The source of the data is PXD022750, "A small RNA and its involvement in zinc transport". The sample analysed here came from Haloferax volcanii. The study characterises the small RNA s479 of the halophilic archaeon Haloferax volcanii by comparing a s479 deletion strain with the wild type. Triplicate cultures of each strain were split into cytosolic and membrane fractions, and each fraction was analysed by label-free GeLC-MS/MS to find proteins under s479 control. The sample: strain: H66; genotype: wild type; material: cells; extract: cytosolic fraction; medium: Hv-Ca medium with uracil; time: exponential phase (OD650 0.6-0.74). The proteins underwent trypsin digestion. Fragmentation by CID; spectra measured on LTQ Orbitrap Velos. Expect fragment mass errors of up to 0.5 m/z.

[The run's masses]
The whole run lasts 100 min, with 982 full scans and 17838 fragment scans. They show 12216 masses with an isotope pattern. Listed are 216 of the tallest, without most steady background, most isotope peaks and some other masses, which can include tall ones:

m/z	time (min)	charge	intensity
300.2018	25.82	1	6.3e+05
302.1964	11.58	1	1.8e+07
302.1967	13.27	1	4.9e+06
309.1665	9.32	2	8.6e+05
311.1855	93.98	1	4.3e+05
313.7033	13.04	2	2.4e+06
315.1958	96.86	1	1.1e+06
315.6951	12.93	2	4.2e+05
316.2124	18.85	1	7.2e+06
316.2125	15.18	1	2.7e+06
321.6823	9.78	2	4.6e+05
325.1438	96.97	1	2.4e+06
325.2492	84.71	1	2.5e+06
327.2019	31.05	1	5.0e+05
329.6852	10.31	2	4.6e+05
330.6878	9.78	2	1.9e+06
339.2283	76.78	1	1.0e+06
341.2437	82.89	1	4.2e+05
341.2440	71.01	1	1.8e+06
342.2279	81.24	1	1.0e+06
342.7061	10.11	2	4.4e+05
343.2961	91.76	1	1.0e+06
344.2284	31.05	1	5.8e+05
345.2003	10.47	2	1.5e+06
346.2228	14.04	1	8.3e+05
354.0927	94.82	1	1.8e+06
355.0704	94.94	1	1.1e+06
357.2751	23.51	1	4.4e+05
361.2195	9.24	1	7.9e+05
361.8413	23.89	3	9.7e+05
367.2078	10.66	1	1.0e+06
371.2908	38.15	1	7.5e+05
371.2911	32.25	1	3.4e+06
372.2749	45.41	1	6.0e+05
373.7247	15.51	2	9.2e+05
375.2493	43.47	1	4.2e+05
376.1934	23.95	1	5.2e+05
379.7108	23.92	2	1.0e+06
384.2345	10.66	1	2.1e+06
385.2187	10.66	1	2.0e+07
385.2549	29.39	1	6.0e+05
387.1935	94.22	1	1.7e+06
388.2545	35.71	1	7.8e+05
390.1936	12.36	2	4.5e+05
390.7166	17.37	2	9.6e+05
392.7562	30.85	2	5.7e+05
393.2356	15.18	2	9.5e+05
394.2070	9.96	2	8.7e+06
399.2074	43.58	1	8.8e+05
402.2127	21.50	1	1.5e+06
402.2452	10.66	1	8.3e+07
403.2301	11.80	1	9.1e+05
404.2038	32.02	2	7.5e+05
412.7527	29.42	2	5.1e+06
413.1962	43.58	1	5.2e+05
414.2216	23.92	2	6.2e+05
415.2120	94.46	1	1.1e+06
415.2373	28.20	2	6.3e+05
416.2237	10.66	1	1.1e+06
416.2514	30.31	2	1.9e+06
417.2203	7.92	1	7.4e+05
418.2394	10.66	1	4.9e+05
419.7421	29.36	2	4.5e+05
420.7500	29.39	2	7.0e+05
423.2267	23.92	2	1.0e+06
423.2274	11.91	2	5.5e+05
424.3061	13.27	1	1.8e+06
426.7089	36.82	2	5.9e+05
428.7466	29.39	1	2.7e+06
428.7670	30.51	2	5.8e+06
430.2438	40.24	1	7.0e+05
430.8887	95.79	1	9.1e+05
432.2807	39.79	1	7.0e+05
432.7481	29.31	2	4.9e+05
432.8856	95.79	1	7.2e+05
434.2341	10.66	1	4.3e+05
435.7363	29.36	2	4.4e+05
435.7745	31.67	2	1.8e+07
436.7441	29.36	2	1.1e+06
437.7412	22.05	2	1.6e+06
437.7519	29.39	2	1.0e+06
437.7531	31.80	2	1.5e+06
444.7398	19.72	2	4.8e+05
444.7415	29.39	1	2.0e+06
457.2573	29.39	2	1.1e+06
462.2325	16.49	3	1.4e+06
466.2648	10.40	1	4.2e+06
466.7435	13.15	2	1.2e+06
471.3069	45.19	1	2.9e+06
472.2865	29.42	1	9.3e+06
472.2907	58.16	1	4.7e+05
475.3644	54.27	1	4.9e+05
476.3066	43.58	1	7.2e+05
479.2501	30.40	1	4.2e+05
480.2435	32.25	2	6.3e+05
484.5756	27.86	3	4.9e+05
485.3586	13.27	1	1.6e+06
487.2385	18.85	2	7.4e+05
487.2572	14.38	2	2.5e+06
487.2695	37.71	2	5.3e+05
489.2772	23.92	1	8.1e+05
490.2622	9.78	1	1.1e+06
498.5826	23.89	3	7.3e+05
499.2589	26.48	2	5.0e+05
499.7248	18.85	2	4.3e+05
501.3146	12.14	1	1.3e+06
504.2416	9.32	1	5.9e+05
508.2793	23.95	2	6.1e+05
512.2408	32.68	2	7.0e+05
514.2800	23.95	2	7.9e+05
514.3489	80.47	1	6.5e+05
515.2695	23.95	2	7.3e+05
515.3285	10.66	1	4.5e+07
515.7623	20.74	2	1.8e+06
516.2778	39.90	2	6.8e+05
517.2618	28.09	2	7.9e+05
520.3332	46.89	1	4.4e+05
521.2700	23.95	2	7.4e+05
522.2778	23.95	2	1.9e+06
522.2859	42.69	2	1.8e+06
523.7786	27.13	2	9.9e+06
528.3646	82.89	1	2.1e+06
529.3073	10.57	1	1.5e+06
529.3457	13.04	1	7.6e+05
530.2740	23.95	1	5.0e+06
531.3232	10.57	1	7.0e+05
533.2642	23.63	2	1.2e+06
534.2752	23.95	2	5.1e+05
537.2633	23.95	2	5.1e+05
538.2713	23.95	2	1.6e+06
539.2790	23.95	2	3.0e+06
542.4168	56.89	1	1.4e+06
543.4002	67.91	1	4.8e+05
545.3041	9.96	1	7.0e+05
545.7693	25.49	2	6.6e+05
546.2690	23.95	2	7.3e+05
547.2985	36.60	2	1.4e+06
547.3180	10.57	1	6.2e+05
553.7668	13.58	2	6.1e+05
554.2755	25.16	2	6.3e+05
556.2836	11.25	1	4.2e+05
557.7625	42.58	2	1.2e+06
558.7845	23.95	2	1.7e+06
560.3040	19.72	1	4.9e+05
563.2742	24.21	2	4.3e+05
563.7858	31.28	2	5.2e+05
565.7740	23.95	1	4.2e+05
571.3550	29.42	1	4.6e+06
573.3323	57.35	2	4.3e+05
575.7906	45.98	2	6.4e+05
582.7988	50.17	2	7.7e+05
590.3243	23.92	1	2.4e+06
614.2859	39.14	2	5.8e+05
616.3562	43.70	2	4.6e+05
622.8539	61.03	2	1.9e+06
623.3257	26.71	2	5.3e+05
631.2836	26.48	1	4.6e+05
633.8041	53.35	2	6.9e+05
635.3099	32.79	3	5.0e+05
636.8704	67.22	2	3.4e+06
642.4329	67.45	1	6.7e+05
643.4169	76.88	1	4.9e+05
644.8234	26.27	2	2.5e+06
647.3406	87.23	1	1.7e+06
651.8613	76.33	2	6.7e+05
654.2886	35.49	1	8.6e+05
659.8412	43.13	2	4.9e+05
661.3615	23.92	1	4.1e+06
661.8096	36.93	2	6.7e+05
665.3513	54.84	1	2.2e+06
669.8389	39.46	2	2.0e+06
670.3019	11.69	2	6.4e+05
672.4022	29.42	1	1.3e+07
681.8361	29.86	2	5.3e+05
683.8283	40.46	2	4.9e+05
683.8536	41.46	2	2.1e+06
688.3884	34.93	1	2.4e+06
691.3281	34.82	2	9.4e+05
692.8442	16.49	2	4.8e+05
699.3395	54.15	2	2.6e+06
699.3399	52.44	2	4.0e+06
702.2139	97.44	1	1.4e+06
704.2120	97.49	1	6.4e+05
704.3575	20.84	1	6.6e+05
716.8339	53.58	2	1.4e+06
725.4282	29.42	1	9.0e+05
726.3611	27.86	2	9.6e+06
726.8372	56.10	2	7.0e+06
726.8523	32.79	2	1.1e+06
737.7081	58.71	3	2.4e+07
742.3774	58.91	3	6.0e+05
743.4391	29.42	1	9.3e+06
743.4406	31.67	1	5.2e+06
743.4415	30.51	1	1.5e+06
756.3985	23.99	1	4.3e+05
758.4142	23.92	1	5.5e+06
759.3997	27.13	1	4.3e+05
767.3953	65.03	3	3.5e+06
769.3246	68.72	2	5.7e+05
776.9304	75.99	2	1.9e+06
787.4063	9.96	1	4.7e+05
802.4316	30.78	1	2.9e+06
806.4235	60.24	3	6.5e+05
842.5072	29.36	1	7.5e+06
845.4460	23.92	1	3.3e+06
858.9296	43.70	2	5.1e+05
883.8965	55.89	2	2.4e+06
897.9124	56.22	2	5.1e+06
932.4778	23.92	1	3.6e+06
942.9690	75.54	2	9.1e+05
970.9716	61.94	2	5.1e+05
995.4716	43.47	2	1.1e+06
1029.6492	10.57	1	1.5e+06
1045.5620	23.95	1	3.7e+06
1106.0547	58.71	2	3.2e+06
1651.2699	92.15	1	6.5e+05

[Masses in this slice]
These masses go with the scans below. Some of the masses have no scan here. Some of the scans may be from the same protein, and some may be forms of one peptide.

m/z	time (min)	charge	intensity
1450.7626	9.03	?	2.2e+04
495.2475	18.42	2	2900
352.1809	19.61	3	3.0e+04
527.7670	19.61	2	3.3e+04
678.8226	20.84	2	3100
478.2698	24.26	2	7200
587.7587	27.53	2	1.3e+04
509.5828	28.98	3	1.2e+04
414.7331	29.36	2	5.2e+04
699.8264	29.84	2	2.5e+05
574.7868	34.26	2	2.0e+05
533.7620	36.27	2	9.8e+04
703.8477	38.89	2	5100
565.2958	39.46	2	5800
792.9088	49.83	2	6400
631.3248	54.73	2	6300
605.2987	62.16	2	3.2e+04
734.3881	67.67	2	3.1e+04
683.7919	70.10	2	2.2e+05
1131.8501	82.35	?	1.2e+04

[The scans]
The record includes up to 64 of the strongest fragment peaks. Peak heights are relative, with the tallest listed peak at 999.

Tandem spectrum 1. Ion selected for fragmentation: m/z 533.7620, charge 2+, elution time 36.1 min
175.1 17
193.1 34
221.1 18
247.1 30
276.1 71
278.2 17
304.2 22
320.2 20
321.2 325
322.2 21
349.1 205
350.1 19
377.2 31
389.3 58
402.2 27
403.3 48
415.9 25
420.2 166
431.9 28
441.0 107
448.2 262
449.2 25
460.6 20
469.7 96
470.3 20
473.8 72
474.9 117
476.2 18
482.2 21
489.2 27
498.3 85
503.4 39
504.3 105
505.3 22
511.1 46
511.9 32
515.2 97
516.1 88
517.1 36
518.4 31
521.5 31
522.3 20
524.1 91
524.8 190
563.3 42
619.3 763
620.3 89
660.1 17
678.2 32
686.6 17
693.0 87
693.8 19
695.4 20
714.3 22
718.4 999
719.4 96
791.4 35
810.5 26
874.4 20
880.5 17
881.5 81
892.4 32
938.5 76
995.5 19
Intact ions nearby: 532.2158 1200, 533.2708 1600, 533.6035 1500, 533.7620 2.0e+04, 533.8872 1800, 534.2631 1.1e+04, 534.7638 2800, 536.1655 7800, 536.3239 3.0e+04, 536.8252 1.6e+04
Fragment ions: 175.1 y1 +R, 276.1 y2 +T, 389.3 y3 +L, 504.3 y4 +D, 619.3 y5 +D, 718.4 y6 +V, 881.5 y7 +Y, 938.5 y8 +G, 469.7 y8²⁺, 498.3 y9²⁺ +G, 349.1 b4, 448.2 b5 +V, 563.3 b6 +D, 678.2 b7 +D, 791.4 b8 +L, 892.4 b9 +T, 874.4 b9-H2O, 321.2 a4, 420.2 a5, 524.8 prec-H2O²⁺, 350.1 b4 iso1, 449.2 b5 iso1, 505.3 y4 iso1, 620.3 y5 iso1, 719.4 y6 iso1
Leading candidate: AGGYVDDLTR, probability 99%

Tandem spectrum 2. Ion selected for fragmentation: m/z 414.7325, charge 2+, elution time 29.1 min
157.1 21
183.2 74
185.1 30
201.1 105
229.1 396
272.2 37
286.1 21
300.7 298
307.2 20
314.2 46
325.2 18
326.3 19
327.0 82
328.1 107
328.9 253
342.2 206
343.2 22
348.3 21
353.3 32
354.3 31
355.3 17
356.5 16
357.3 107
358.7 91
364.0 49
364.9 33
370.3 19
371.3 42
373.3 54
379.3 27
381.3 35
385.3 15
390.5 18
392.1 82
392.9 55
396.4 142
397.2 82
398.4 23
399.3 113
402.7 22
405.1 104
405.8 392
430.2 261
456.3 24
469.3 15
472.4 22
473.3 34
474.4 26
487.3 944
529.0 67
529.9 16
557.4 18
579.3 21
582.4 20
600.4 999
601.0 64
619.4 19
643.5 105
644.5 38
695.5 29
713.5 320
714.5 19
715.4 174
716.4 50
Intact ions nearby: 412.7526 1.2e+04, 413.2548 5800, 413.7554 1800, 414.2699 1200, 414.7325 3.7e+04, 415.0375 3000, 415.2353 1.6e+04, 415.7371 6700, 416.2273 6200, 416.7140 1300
Fragment ions: 272.2 y2 +RP, 373.3 y3 +T, 430.2 y4 +G, 487.3 y5 +G, 600.4 y6 +I, 300.7 y6²⁺, 715.4 y7 +D, 229.1 b2 +ID, 342.2 b3 +I, 399.3 b4 +G, 456.3 b5 +G, 713.5 b7 +TR, 357.3 b7²⁺, 582.4 y6-H2O, 381.3 b4-H2O, 695.5 b7-H2O, 201.1 a2, 314.2 a3, 371.3 a4, 405.8 prec-H2O²⁺, 714.5 b7 iso1, 716.4 y7 iso1
Leading candidate: IDIGGTRP, probability 99%

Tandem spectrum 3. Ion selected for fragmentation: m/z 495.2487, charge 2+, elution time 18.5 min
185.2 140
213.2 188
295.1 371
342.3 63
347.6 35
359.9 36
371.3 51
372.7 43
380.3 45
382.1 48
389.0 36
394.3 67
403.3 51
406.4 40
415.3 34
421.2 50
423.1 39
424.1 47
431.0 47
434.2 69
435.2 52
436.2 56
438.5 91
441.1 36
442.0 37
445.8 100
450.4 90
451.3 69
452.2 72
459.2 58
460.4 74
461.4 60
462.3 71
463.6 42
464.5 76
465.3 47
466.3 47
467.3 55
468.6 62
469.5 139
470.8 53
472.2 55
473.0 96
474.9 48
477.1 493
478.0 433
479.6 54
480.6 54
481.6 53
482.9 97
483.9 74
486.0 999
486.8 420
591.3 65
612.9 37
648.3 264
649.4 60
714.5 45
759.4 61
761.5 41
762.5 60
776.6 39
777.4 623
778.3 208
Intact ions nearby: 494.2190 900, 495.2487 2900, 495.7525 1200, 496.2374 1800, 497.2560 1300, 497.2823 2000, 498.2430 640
Fragment ions: 462.3 y4, 591.3 y5 +E, 648.3 y6 +G, 777.4 y7 +E, 445.8 y8²⁺ +L, 213.2 b2 +VL, 342.3 b3 +E, 714.5 b7, 759.4 y7-H2O, 185.2 a2, 371.3 a4, 486.0 prec-H2O²⁺, 649.4 y6 iso1, 778.3 y7 iso1
Leading candidate: VLEGEDATR, probability 99%

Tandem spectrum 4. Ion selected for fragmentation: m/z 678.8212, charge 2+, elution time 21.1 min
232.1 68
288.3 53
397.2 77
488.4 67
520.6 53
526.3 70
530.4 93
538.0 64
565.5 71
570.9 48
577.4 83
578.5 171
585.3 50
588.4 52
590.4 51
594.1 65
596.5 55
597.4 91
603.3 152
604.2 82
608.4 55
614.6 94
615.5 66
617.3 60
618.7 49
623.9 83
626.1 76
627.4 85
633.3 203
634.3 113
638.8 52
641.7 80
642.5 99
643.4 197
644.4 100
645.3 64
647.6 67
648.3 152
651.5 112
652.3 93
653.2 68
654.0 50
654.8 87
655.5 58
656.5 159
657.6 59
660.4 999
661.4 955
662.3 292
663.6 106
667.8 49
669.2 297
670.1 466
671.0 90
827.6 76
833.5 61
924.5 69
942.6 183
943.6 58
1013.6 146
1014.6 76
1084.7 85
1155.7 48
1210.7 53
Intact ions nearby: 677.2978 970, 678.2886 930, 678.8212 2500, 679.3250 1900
Fragment ions: 526.3 y4, 627.4 y5 +T, 827.6 y7 +EA, 942.6 y8 +D, 1013.6 y9 +A, 1084.7 y10 +A, 1155.7 y11 +A, 578.5 y11²⁺, 530.4 b6, 1210.7 b12, 924.5 y8-H2O, 670.1 prec-H2O²⁺, 943.6 y8 iso1, 1014.6 y9 iso1
Leading candidate: SNAAADEATELHK, probability 99%

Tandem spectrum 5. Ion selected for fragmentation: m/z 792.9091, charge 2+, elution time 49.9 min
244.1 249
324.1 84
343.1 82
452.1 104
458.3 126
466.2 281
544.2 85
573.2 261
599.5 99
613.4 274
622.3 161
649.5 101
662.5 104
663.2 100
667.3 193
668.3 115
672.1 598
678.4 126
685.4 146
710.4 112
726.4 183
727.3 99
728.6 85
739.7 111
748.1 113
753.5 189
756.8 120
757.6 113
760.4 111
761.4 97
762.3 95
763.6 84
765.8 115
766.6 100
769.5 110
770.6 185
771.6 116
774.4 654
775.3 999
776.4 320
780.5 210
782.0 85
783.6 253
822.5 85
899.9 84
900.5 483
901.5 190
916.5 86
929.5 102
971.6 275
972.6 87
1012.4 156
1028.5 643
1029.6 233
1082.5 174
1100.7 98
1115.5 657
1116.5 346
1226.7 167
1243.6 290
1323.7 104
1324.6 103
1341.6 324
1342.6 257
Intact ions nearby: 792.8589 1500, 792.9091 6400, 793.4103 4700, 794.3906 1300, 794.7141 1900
Fragment ions: 244.1 y2 +PK, 343.1 y3 +V, 458.3 y4 +D, 573.2 y5 +D, 900.5 y8 +LDV, 1028.5 y10 +GA, 1115.5 y11 +S, 1243.6 y12 +Q, 622.3 y12²⁺, 1342.6 y13 +V, 672.1 y13²⁺, 728.6 y14²⁺ +L, 685.4 b7, 1012.4 b10 +LDV, 1341.6 b13 +DDV, 324.1 b3-H2O, 667.3 b7-H2O, 780.5 b8-H2O, 1323.7 b13-H2O, 901.5 y8 iso1, 1029.6 y10 iso1, 1116.5 y11 iso1
Leading candidate: ELVQSGALDVDDVPK, probability 99%

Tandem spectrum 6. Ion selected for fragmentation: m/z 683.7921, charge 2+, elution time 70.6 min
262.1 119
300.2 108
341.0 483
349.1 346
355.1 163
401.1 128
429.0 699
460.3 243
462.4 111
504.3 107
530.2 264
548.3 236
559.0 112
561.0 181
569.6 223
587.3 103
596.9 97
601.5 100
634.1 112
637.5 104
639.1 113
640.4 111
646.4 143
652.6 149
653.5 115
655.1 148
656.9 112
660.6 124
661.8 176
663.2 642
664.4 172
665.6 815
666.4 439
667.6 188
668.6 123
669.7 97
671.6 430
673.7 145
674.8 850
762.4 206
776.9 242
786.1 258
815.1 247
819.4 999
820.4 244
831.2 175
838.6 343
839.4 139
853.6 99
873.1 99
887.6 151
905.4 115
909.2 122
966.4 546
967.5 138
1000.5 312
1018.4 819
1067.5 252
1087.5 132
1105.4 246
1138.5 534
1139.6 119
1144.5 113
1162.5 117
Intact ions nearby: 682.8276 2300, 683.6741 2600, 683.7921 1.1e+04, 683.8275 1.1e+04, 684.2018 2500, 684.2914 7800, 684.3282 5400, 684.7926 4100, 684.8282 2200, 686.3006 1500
Fragment ions: nothing assigned
Leading candidate: no confident match

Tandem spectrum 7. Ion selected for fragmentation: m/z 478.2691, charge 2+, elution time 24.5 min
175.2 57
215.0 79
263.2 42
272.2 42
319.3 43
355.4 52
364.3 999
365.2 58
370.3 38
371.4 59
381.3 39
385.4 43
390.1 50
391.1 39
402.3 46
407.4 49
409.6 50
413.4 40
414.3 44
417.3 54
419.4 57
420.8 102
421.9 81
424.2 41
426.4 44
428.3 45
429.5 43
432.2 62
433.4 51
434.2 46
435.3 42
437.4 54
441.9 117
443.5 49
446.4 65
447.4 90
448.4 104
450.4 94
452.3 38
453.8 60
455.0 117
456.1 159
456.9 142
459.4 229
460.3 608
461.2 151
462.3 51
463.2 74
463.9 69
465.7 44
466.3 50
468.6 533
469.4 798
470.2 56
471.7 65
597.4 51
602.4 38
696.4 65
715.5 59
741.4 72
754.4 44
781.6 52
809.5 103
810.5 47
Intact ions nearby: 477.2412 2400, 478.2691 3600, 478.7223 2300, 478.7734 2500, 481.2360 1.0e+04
Fragment ions: nothing assigned
Leading candidate: unassigned

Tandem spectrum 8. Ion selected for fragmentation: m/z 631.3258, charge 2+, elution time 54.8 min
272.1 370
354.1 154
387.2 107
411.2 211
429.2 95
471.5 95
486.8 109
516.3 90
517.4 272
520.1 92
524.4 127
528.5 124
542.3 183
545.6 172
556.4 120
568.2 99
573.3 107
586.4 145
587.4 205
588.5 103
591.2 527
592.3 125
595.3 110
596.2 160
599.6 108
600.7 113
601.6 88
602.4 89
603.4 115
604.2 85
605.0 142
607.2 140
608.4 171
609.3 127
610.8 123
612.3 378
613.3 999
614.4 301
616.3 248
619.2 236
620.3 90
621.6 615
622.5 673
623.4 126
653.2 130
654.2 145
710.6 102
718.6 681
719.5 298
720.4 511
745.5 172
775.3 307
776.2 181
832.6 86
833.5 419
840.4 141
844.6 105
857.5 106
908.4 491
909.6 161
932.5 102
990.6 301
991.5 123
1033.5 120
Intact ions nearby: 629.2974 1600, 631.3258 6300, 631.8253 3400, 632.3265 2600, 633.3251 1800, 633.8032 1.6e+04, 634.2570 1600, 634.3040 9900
Fragment ions: 272.1 y2 +PR, 387.2 y3 +D, 591.2 y5 +GF, 720.4 y6 +E, 833.5 y7 +I, 932.5 y8 +V, 1033.5 y9 +T, 429.2 b4, 542.3 b5 +I, 990.6 b9, 516.3 y4-H2O, 573.3 y5-H2O, 411.2 b4-H2O, 524.4 b5-H2O, 857.5 b8-H2O, 622.5 prec-H2O²⁺, 592.3 y5 iso1, 991.5 b9 iso1
Leading candidate: EVTVIEGFDPR, probability 99%

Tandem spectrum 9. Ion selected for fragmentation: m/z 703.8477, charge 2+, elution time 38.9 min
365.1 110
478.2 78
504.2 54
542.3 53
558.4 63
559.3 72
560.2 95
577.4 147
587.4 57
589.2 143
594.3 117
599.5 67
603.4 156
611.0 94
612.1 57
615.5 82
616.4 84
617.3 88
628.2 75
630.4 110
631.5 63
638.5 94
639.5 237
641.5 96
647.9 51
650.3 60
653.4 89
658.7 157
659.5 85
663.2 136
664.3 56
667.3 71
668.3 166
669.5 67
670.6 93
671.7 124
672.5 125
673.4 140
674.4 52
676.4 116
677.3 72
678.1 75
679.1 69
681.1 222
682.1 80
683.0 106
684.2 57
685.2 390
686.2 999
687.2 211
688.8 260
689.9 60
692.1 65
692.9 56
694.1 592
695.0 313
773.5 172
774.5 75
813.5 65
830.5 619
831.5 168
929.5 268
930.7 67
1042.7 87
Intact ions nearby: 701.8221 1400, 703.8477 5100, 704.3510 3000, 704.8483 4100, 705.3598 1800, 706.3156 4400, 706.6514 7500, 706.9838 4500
Fragment ions: 504.2 y4, 676.4 y6 +DG, 773.5 y7 +P, 830.5 y8 +G, 929.5 y9 +V, 1042.7 y10 +L, 603.4 y11²⁺ +Y, 365.1 b3 +NSY, 478.2 b4 +L, 577.4 b5 +V, 813.5 y8-NH3, 559.3 b5-H2O, 560.2 b5-NH3, 616.4 b6-H2O, 617.3 b6-NH3, 774.5 y7 iso1, 831.5 y8 iso1, 930.7 y9 iso1
Leading candidate: NSYLVGPDGTVER, probability 99%

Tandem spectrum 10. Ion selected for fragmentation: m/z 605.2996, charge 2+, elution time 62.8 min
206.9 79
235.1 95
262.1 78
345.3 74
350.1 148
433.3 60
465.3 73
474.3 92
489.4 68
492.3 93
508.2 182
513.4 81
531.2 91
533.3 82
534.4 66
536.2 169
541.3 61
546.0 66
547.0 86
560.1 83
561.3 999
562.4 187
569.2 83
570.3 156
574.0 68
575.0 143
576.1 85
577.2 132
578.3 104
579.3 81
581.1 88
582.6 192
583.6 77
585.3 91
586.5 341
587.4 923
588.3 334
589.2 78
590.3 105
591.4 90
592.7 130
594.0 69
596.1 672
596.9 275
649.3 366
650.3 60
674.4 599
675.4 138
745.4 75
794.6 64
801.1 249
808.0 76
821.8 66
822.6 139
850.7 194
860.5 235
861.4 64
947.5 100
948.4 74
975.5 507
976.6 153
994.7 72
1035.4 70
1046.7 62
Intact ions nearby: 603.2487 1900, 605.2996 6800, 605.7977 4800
Fragment ions: 345.3 y3 +VAR, 474.3 y4 +E, 561.3 y5 +S, 674.4 y6 +L, 860.5 y7 +W, 975.5 y8 +D, 1046.7 y9 +A, 235.1 b2 +YA, 350.1 b3 +D, 536.2 b4 +W, 649.3 b5 +L, 1035.4 b9, 508.2 a4, 596.1 prec-H2O²⁺, 562.4 y5 iso1, 650.3 b5 iso1, 675.4 y6 iso1, 861.4 y7 iso1, 976.6 y8 iso1
Leading candidate: YADWLSEVAR, probability 99%

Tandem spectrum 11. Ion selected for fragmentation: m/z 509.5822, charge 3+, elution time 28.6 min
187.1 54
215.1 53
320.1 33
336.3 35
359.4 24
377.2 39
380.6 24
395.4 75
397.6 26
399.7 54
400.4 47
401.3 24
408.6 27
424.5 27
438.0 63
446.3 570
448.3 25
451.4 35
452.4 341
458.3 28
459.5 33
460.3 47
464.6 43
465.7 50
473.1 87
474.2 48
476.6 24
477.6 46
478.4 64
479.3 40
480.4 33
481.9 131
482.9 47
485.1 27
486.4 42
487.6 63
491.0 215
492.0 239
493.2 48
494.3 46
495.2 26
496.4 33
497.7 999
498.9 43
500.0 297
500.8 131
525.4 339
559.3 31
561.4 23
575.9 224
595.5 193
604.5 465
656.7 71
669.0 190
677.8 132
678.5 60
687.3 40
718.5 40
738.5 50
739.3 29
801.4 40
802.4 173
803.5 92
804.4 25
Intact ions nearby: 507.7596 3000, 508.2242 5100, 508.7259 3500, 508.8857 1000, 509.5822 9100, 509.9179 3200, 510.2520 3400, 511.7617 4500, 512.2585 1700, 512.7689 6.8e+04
Fragment ions: 481.9 y8²⁺, 525.4 y9²⁺ +S, 575.9 y10²⁺ +T, 604.5 y11²⁺ +G, 677.8 y12²⁺ +F, 452.4 y12³⁺, 320.1 b3 +GDF, 377.2 b4 +G, 595.5 y11-H2O²⁺, 669.0 y12-H2O²⁺, 492.0 b10-H2O²⁺, 473.1 y8-H2O²⁺ or y8-NH3²⁺
Leading candidate: GDFGTSYQSGRPVR, probability 99%

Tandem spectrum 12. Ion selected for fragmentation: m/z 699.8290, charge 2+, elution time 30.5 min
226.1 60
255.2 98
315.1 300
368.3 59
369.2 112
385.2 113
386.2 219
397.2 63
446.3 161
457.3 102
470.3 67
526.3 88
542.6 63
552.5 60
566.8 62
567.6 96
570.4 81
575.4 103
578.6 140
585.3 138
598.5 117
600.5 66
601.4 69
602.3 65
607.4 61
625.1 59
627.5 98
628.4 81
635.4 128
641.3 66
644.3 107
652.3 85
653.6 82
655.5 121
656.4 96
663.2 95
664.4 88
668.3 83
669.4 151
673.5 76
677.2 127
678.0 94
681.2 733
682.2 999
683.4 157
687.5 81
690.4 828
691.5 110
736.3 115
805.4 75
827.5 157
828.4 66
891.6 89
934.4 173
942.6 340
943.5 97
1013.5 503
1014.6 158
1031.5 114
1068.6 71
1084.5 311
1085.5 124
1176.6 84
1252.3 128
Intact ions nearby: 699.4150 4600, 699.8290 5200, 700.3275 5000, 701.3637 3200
Against scan 4, the neutral mass is about 42.02 Da heavier. The peaks in common include scan 4's y4, y5, y7, y8, y9, y10 and y11²⁺.
Fragment ions: 397.2 y3 +LHK, 526.3 y4 +E, 627.5 y5 +T, 827.5 y7 +EA, 942.6 y8 +D, 1013.5 y9 +A, 1084.5 y10 +A, 578.6 y11²⁺ +A, 635.4 y12²⁺ +N, 315.1 b3 +(ac)-SNA, 386.2 b4 +A, 457.3 b5 +A, 226.1 b2-H2O, 368.3 b4-H2O, 369.2 b4-NH3, 690.4 prec-H2O²⁺, 828.4 y7 iso1, 943.5 y8 iso1, 1014.6 y9 iso1, 1085.5 y10 iso1
Leading candidate: (ac)-SNAAADEATELHK, probability 99%

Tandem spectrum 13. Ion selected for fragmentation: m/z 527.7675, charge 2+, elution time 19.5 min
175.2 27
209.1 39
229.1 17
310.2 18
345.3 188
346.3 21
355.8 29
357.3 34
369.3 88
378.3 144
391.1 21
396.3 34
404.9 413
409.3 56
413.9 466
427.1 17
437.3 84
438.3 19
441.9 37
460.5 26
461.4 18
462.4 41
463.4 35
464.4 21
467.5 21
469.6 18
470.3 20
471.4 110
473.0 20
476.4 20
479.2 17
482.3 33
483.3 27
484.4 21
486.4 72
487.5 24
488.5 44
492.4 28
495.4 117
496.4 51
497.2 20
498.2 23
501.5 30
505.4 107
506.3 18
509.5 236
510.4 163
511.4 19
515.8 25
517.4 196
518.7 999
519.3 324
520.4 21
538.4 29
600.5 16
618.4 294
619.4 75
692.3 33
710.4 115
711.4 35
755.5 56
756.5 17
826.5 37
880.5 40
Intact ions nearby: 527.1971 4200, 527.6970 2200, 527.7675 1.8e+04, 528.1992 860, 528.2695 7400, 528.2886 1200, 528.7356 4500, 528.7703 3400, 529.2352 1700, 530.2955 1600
Fragment ions: 175.2 y1 +R, 345.3 y3 +GI, 460.5 y4 +D, 517.4 y5 +G, 618.4 y6 +T, 755.5 y7 +H, 378.3 y7²⁺, 826.5 y8 +A, 413.9 y8²⁺, 471.4 y9²⁺ +D, 437.3 b4, 538.4 b5 +T, 710.4 b7 +GD, 880.5 b9 +GI, 369.3 y7-H2O²⁺, 404.9 y8-H2O²⁺, 692.3 b7-H2O, 409.3 a4, 518.7 prec-H2O²⁺, 438.3 b4 iso1, 619.4 y6 iso1, 711.4 b7 iso1, 756.5 y7 iso1
Leading candidate: LDAHTGDGIR, probability 99%

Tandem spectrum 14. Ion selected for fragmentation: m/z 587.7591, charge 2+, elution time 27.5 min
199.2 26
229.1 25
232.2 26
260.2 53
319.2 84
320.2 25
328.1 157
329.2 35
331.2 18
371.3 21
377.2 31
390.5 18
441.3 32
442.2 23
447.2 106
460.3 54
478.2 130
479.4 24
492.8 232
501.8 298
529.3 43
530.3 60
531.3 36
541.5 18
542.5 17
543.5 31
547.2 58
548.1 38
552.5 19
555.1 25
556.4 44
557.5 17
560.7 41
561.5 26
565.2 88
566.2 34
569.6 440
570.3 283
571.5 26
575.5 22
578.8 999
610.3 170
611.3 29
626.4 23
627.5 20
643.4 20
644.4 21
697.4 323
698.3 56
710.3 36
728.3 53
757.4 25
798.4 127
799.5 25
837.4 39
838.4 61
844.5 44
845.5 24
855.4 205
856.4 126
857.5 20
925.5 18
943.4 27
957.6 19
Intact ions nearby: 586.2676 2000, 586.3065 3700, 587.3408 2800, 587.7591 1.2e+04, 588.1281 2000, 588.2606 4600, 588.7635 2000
Fragment ions: 232.2 y2 +GR, 319.2 y3 +S, 447.2 y4 +Q, 610.3 y5 +Y, 697.4 y6 +S, 798.4 y7 +T, 855.4 y8 +G, 501.8 y9²⁺ +F, 377.2 b4, 478.2 b5 +T, 565.2 b6 +S, 728.3 b7 +Y, 856.4 b8 +Q, 943.4 b9 +S, 837.4 y8-H2O, 492.8 y9-H2O²⁺, 547.2 b6-H2O, 710.3 b7-H2O, 578.8 prec-H2O²⁺, 566.2 b6 iso1, 611.3 y5 iso1, 698.3 y6 iso1, 799.5 y7 iso1, 857.5 b8 iso1
Leading candidate: GDFGTSYQSGR, probability 99%

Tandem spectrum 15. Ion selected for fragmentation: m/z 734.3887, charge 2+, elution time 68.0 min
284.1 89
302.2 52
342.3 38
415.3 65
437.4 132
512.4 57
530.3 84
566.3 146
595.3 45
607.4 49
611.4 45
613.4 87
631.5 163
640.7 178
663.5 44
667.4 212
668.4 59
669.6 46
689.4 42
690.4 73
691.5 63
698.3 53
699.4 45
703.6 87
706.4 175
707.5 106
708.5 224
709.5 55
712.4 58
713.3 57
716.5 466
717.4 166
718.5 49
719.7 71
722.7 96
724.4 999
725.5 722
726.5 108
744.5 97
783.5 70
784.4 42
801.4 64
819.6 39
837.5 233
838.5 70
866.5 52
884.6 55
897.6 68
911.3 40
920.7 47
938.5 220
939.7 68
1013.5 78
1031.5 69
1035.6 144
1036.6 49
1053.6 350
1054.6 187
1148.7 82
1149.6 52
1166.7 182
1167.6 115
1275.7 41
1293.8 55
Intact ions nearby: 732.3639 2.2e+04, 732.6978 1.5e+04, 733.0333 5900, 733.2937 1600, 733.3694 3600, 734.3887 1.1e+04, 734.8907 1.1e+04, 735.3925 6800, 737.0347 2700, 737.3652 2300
Fragment ions: 437.4 y3 +YVR, 566.3 y4 +E, 667.4 y5 +T, 724.4 y6 +G, 837.5 y7 +L, 938.5 y8 +T, 1053.6 y9 +D, 1166.7 y10 +L, 640.7 y11²⁺ +I, 302.2 b3 +TSI, 415.3 b4 +L, 530.3 b5 +D, 744.5 b7 +TL, 801.4 b8 +G, 1031.5 b10 +TE, 1293.8 b12 +YV, 706.4 y6-H2O, 819.6 y7-H2O, 1035.6 y9-H2O, 1148.7 y10-H2O, 284.1 b3-H2O, 512.4 b5-H2O, 613.4 b6-H2O, 783.5 b8-H2O, 884.6 b9-H2O, 1013.5 b10-H2O, 1275.7 b12-H2O, 631.5 b6 or y11-H2O²⁺, 668.4 y5 iso1, 784.4 b8-H2O iso1, 838.5 y7 iso1, 939.7 y8 iso1, 1054.6 y9 iso1, 1167.6 y10 iso1
Leading candidate: TSILDTLGTEYVR, probability 99%

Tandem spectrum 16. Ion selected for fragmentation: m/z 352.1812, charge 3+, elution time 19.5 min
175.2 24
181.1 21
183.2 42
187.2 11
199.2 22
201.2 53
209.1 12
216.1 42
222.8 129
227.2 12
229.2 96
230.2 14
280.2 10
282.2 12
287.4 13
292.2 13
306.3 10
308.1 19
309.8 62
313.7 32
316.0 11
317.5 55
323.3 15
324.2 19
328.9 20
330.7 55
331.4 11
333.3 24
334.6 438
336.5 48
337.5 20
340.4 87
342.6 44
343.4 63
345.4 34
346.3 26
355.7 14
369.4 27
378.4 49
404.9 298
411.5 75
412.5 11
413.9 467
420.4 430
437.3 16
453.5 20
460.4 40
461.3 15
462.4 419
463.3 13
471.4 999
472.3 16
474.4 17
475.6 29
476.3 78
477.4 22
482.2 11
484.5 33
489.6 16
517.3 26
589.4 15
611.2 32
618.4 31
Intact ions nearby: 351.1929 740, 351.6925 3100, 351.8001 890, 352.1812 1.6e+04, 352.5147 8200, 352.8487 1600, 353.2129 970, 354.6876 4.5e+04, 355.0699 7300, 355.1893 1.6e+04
The same neutral mass as scan 13, in a different charge state and at about the same time. Recurring here: that scan's y1, y3, y4, y5, y6, y7²⁺, y8²⁺ and y9²⁺.
Fragment ions: 175.2 y1 +R, 345.4 y3 +GI, 460.4 y4 +D, 517.3 y5 +G, 618.4 y6 +T, 309.8 y6²⁺, 378.4 y7²⁺ +H, 413.9 y8²⁺ +A, 471.4 y9²⁺ +D, 229.2 b2 +LD, 404.9 y8-H2O²⁺, 462.4 y9-H2O²⁺, 201.2 a2, 461.3 y4 iso1
Leading candidate: LDAHTGDGIR, probability 99%

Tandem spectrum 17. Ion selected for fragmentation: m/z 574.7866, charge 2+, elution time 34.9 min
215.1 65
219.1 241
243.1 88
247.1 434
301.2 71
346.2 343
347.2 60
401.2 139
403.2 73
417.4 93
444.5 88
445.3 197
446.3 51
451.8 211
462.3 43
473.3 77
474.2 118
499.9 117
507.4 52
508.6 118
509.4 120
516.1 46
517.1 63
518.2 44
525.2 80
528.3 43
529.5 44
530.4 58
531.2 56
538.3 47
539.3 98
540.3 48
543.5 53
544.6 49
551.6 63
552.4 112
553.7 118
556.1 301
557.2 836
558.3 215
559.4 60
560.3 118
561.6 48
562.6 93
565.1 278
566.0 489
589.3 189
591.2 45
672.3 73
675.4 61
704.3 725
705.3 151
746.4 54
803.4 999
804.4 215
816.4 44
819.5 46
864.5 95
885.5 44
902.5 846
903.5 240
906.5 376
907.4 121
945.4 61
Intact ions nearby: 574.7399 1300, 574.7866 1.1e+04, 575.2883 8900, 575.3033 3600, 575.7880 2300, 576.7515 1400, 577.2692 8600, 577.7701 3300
Fragment ions: 403.2 y3 +NNR, 474.2 y4 +A, 589.3 y5 +D, 704.3 y6 +D, 803.4 y7 +V, 902.5 y8 +V, 451.8 y8²⁺, 247.1 b2 +VF, 346.2 b3 +V, 445.3 b4 +V, 560.3 b5 +D, 675.4 b6 +D, 746.4 b7 +A, 885.5 y8-NH3, 219.1 a2, 417.4 a4, 566.0 prec-H2O²⁺, 446.3 b4 iso1, 705.3 y6 iso1, 804.4 y7 iso1, 903.5 y8 iso1
Leading candidate: VFVVDDANNR, probability 99%

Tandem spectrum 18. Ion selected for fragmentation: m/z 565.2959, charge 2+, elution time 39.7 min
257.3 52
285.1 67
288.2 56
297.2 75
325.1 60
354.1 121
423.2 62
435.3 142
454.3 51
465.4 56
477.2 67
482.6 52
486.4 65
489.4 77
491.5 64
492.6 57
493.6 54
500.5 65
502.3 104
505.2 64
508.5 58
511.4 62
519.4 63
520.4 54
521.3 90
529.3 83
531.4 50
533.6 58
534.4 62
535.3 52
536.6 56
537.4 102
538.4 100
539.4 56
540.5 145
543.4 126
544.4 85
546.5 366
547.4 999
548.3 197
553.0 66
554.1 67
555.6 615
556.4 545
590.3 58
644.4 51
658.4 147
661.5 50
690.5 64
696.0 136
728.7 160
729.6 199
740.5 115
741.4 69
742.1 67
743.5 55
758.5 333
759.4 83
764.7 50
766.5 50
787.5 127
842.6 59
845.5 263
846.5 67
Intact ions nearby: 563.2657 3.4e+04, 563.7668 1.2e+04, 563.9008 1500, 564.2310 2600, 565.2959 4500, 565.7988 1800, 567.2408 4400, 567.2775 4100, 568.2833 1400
Fragment ions: 288.2 y2 +IR, 502.3 y4 +DV, 658.4 y6 +GV, 787.5 y7 +E, 529.3 b6, 325.1 b4-H2O, 454.3 b5-H2O, 511.4 b6-H2O
Leading candidate: EGGVEGVDVIR, probability 85%

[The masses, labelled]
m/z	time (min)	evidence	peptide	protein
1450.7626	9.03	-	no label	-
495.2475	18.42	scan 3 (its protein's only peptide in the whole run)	VLEGEDATR	Iron ABC transporter substrate-binding protein (A0A8T5CF08) (rests on one peptide)
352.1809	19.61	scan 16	LDAHTGDGIR	isopentenyl-diphosphate Delta-isomerase (A0A8T5CWZ4)
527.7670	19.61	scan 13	LDAHTGDGIR	isopentenyl-diphosphate Delta-isomerase (A0A8T5CWZ4)
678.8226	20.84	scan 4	SNAAADEATELHK	isopentenyl-diphosphate Delta-isomerase (A0A8T5CWZ4)
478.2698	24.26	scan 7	no label	-
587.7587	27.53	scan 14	GDFGTSYQSGR	ABC transporter permease (A0A8T5D1R1)
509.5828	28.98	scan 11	GDFGTSYQSGRPVR	ABC transporter permease (A0A8T5D1R1)
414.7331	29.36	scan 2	IDIGGTRP	ABC transporter permease (A0A8T5D1R1)
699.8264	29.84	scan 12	(ac)-SNAAADEATELHK	isopentenyl-diphosphate Delta-isomerase (A0A8T5CWZ4)
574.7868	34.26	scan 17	VFVVDDANNR	Type IV pilin (A0A8T5BZI9)
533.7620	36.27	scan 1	AGGYVDDLTR	ABC transporter permease (A0A8T5D1R1)
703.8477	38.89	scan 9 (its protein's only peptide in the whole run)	NSYLVGPDGTVER	bcp (rests on one peptide)
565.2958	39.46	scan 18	EGGVEGVDVIR	Amidohydrolase family protein (A0A8T5CJH5)
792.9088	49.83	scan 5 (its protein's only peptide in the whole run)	ELVQSGALDVDDVPK	Threonine synthase (A0A8T5CPB8) (rests on one peptide)
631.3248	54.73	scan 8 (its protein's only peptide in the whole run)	EVTVIEGFDPR	Protein translation factor SUI1 homolog (A0A384KRZ2) (rests on one peptide)
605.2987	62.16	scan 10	YADWLSEVAR	ABC transporter permease (A0A8T5D1R1)
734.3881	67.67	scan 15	TSILDTLGTEYVR	ABC transporter permease (A0A8T5D1R1)
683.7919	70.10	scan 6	no label	-
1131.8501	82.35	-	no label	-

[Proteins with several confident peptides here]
- Scans 1, 2, 10, 11, 14 and 15: 6 peptides of ABC transporter permease (JK351_14500, A0A8T5D1R1). These scans cover residues 69-92, 128-137, 198-210 and 307-314 of its 314 residues.
- Scans 4, 12, 13 and 16: 2 peptides of isopentenyl-diphosphate Delta-isomerase (JK351_03675, A0A8T5CWZ4). These scans cover residues 2-14 and 36-45 of its 189 residues.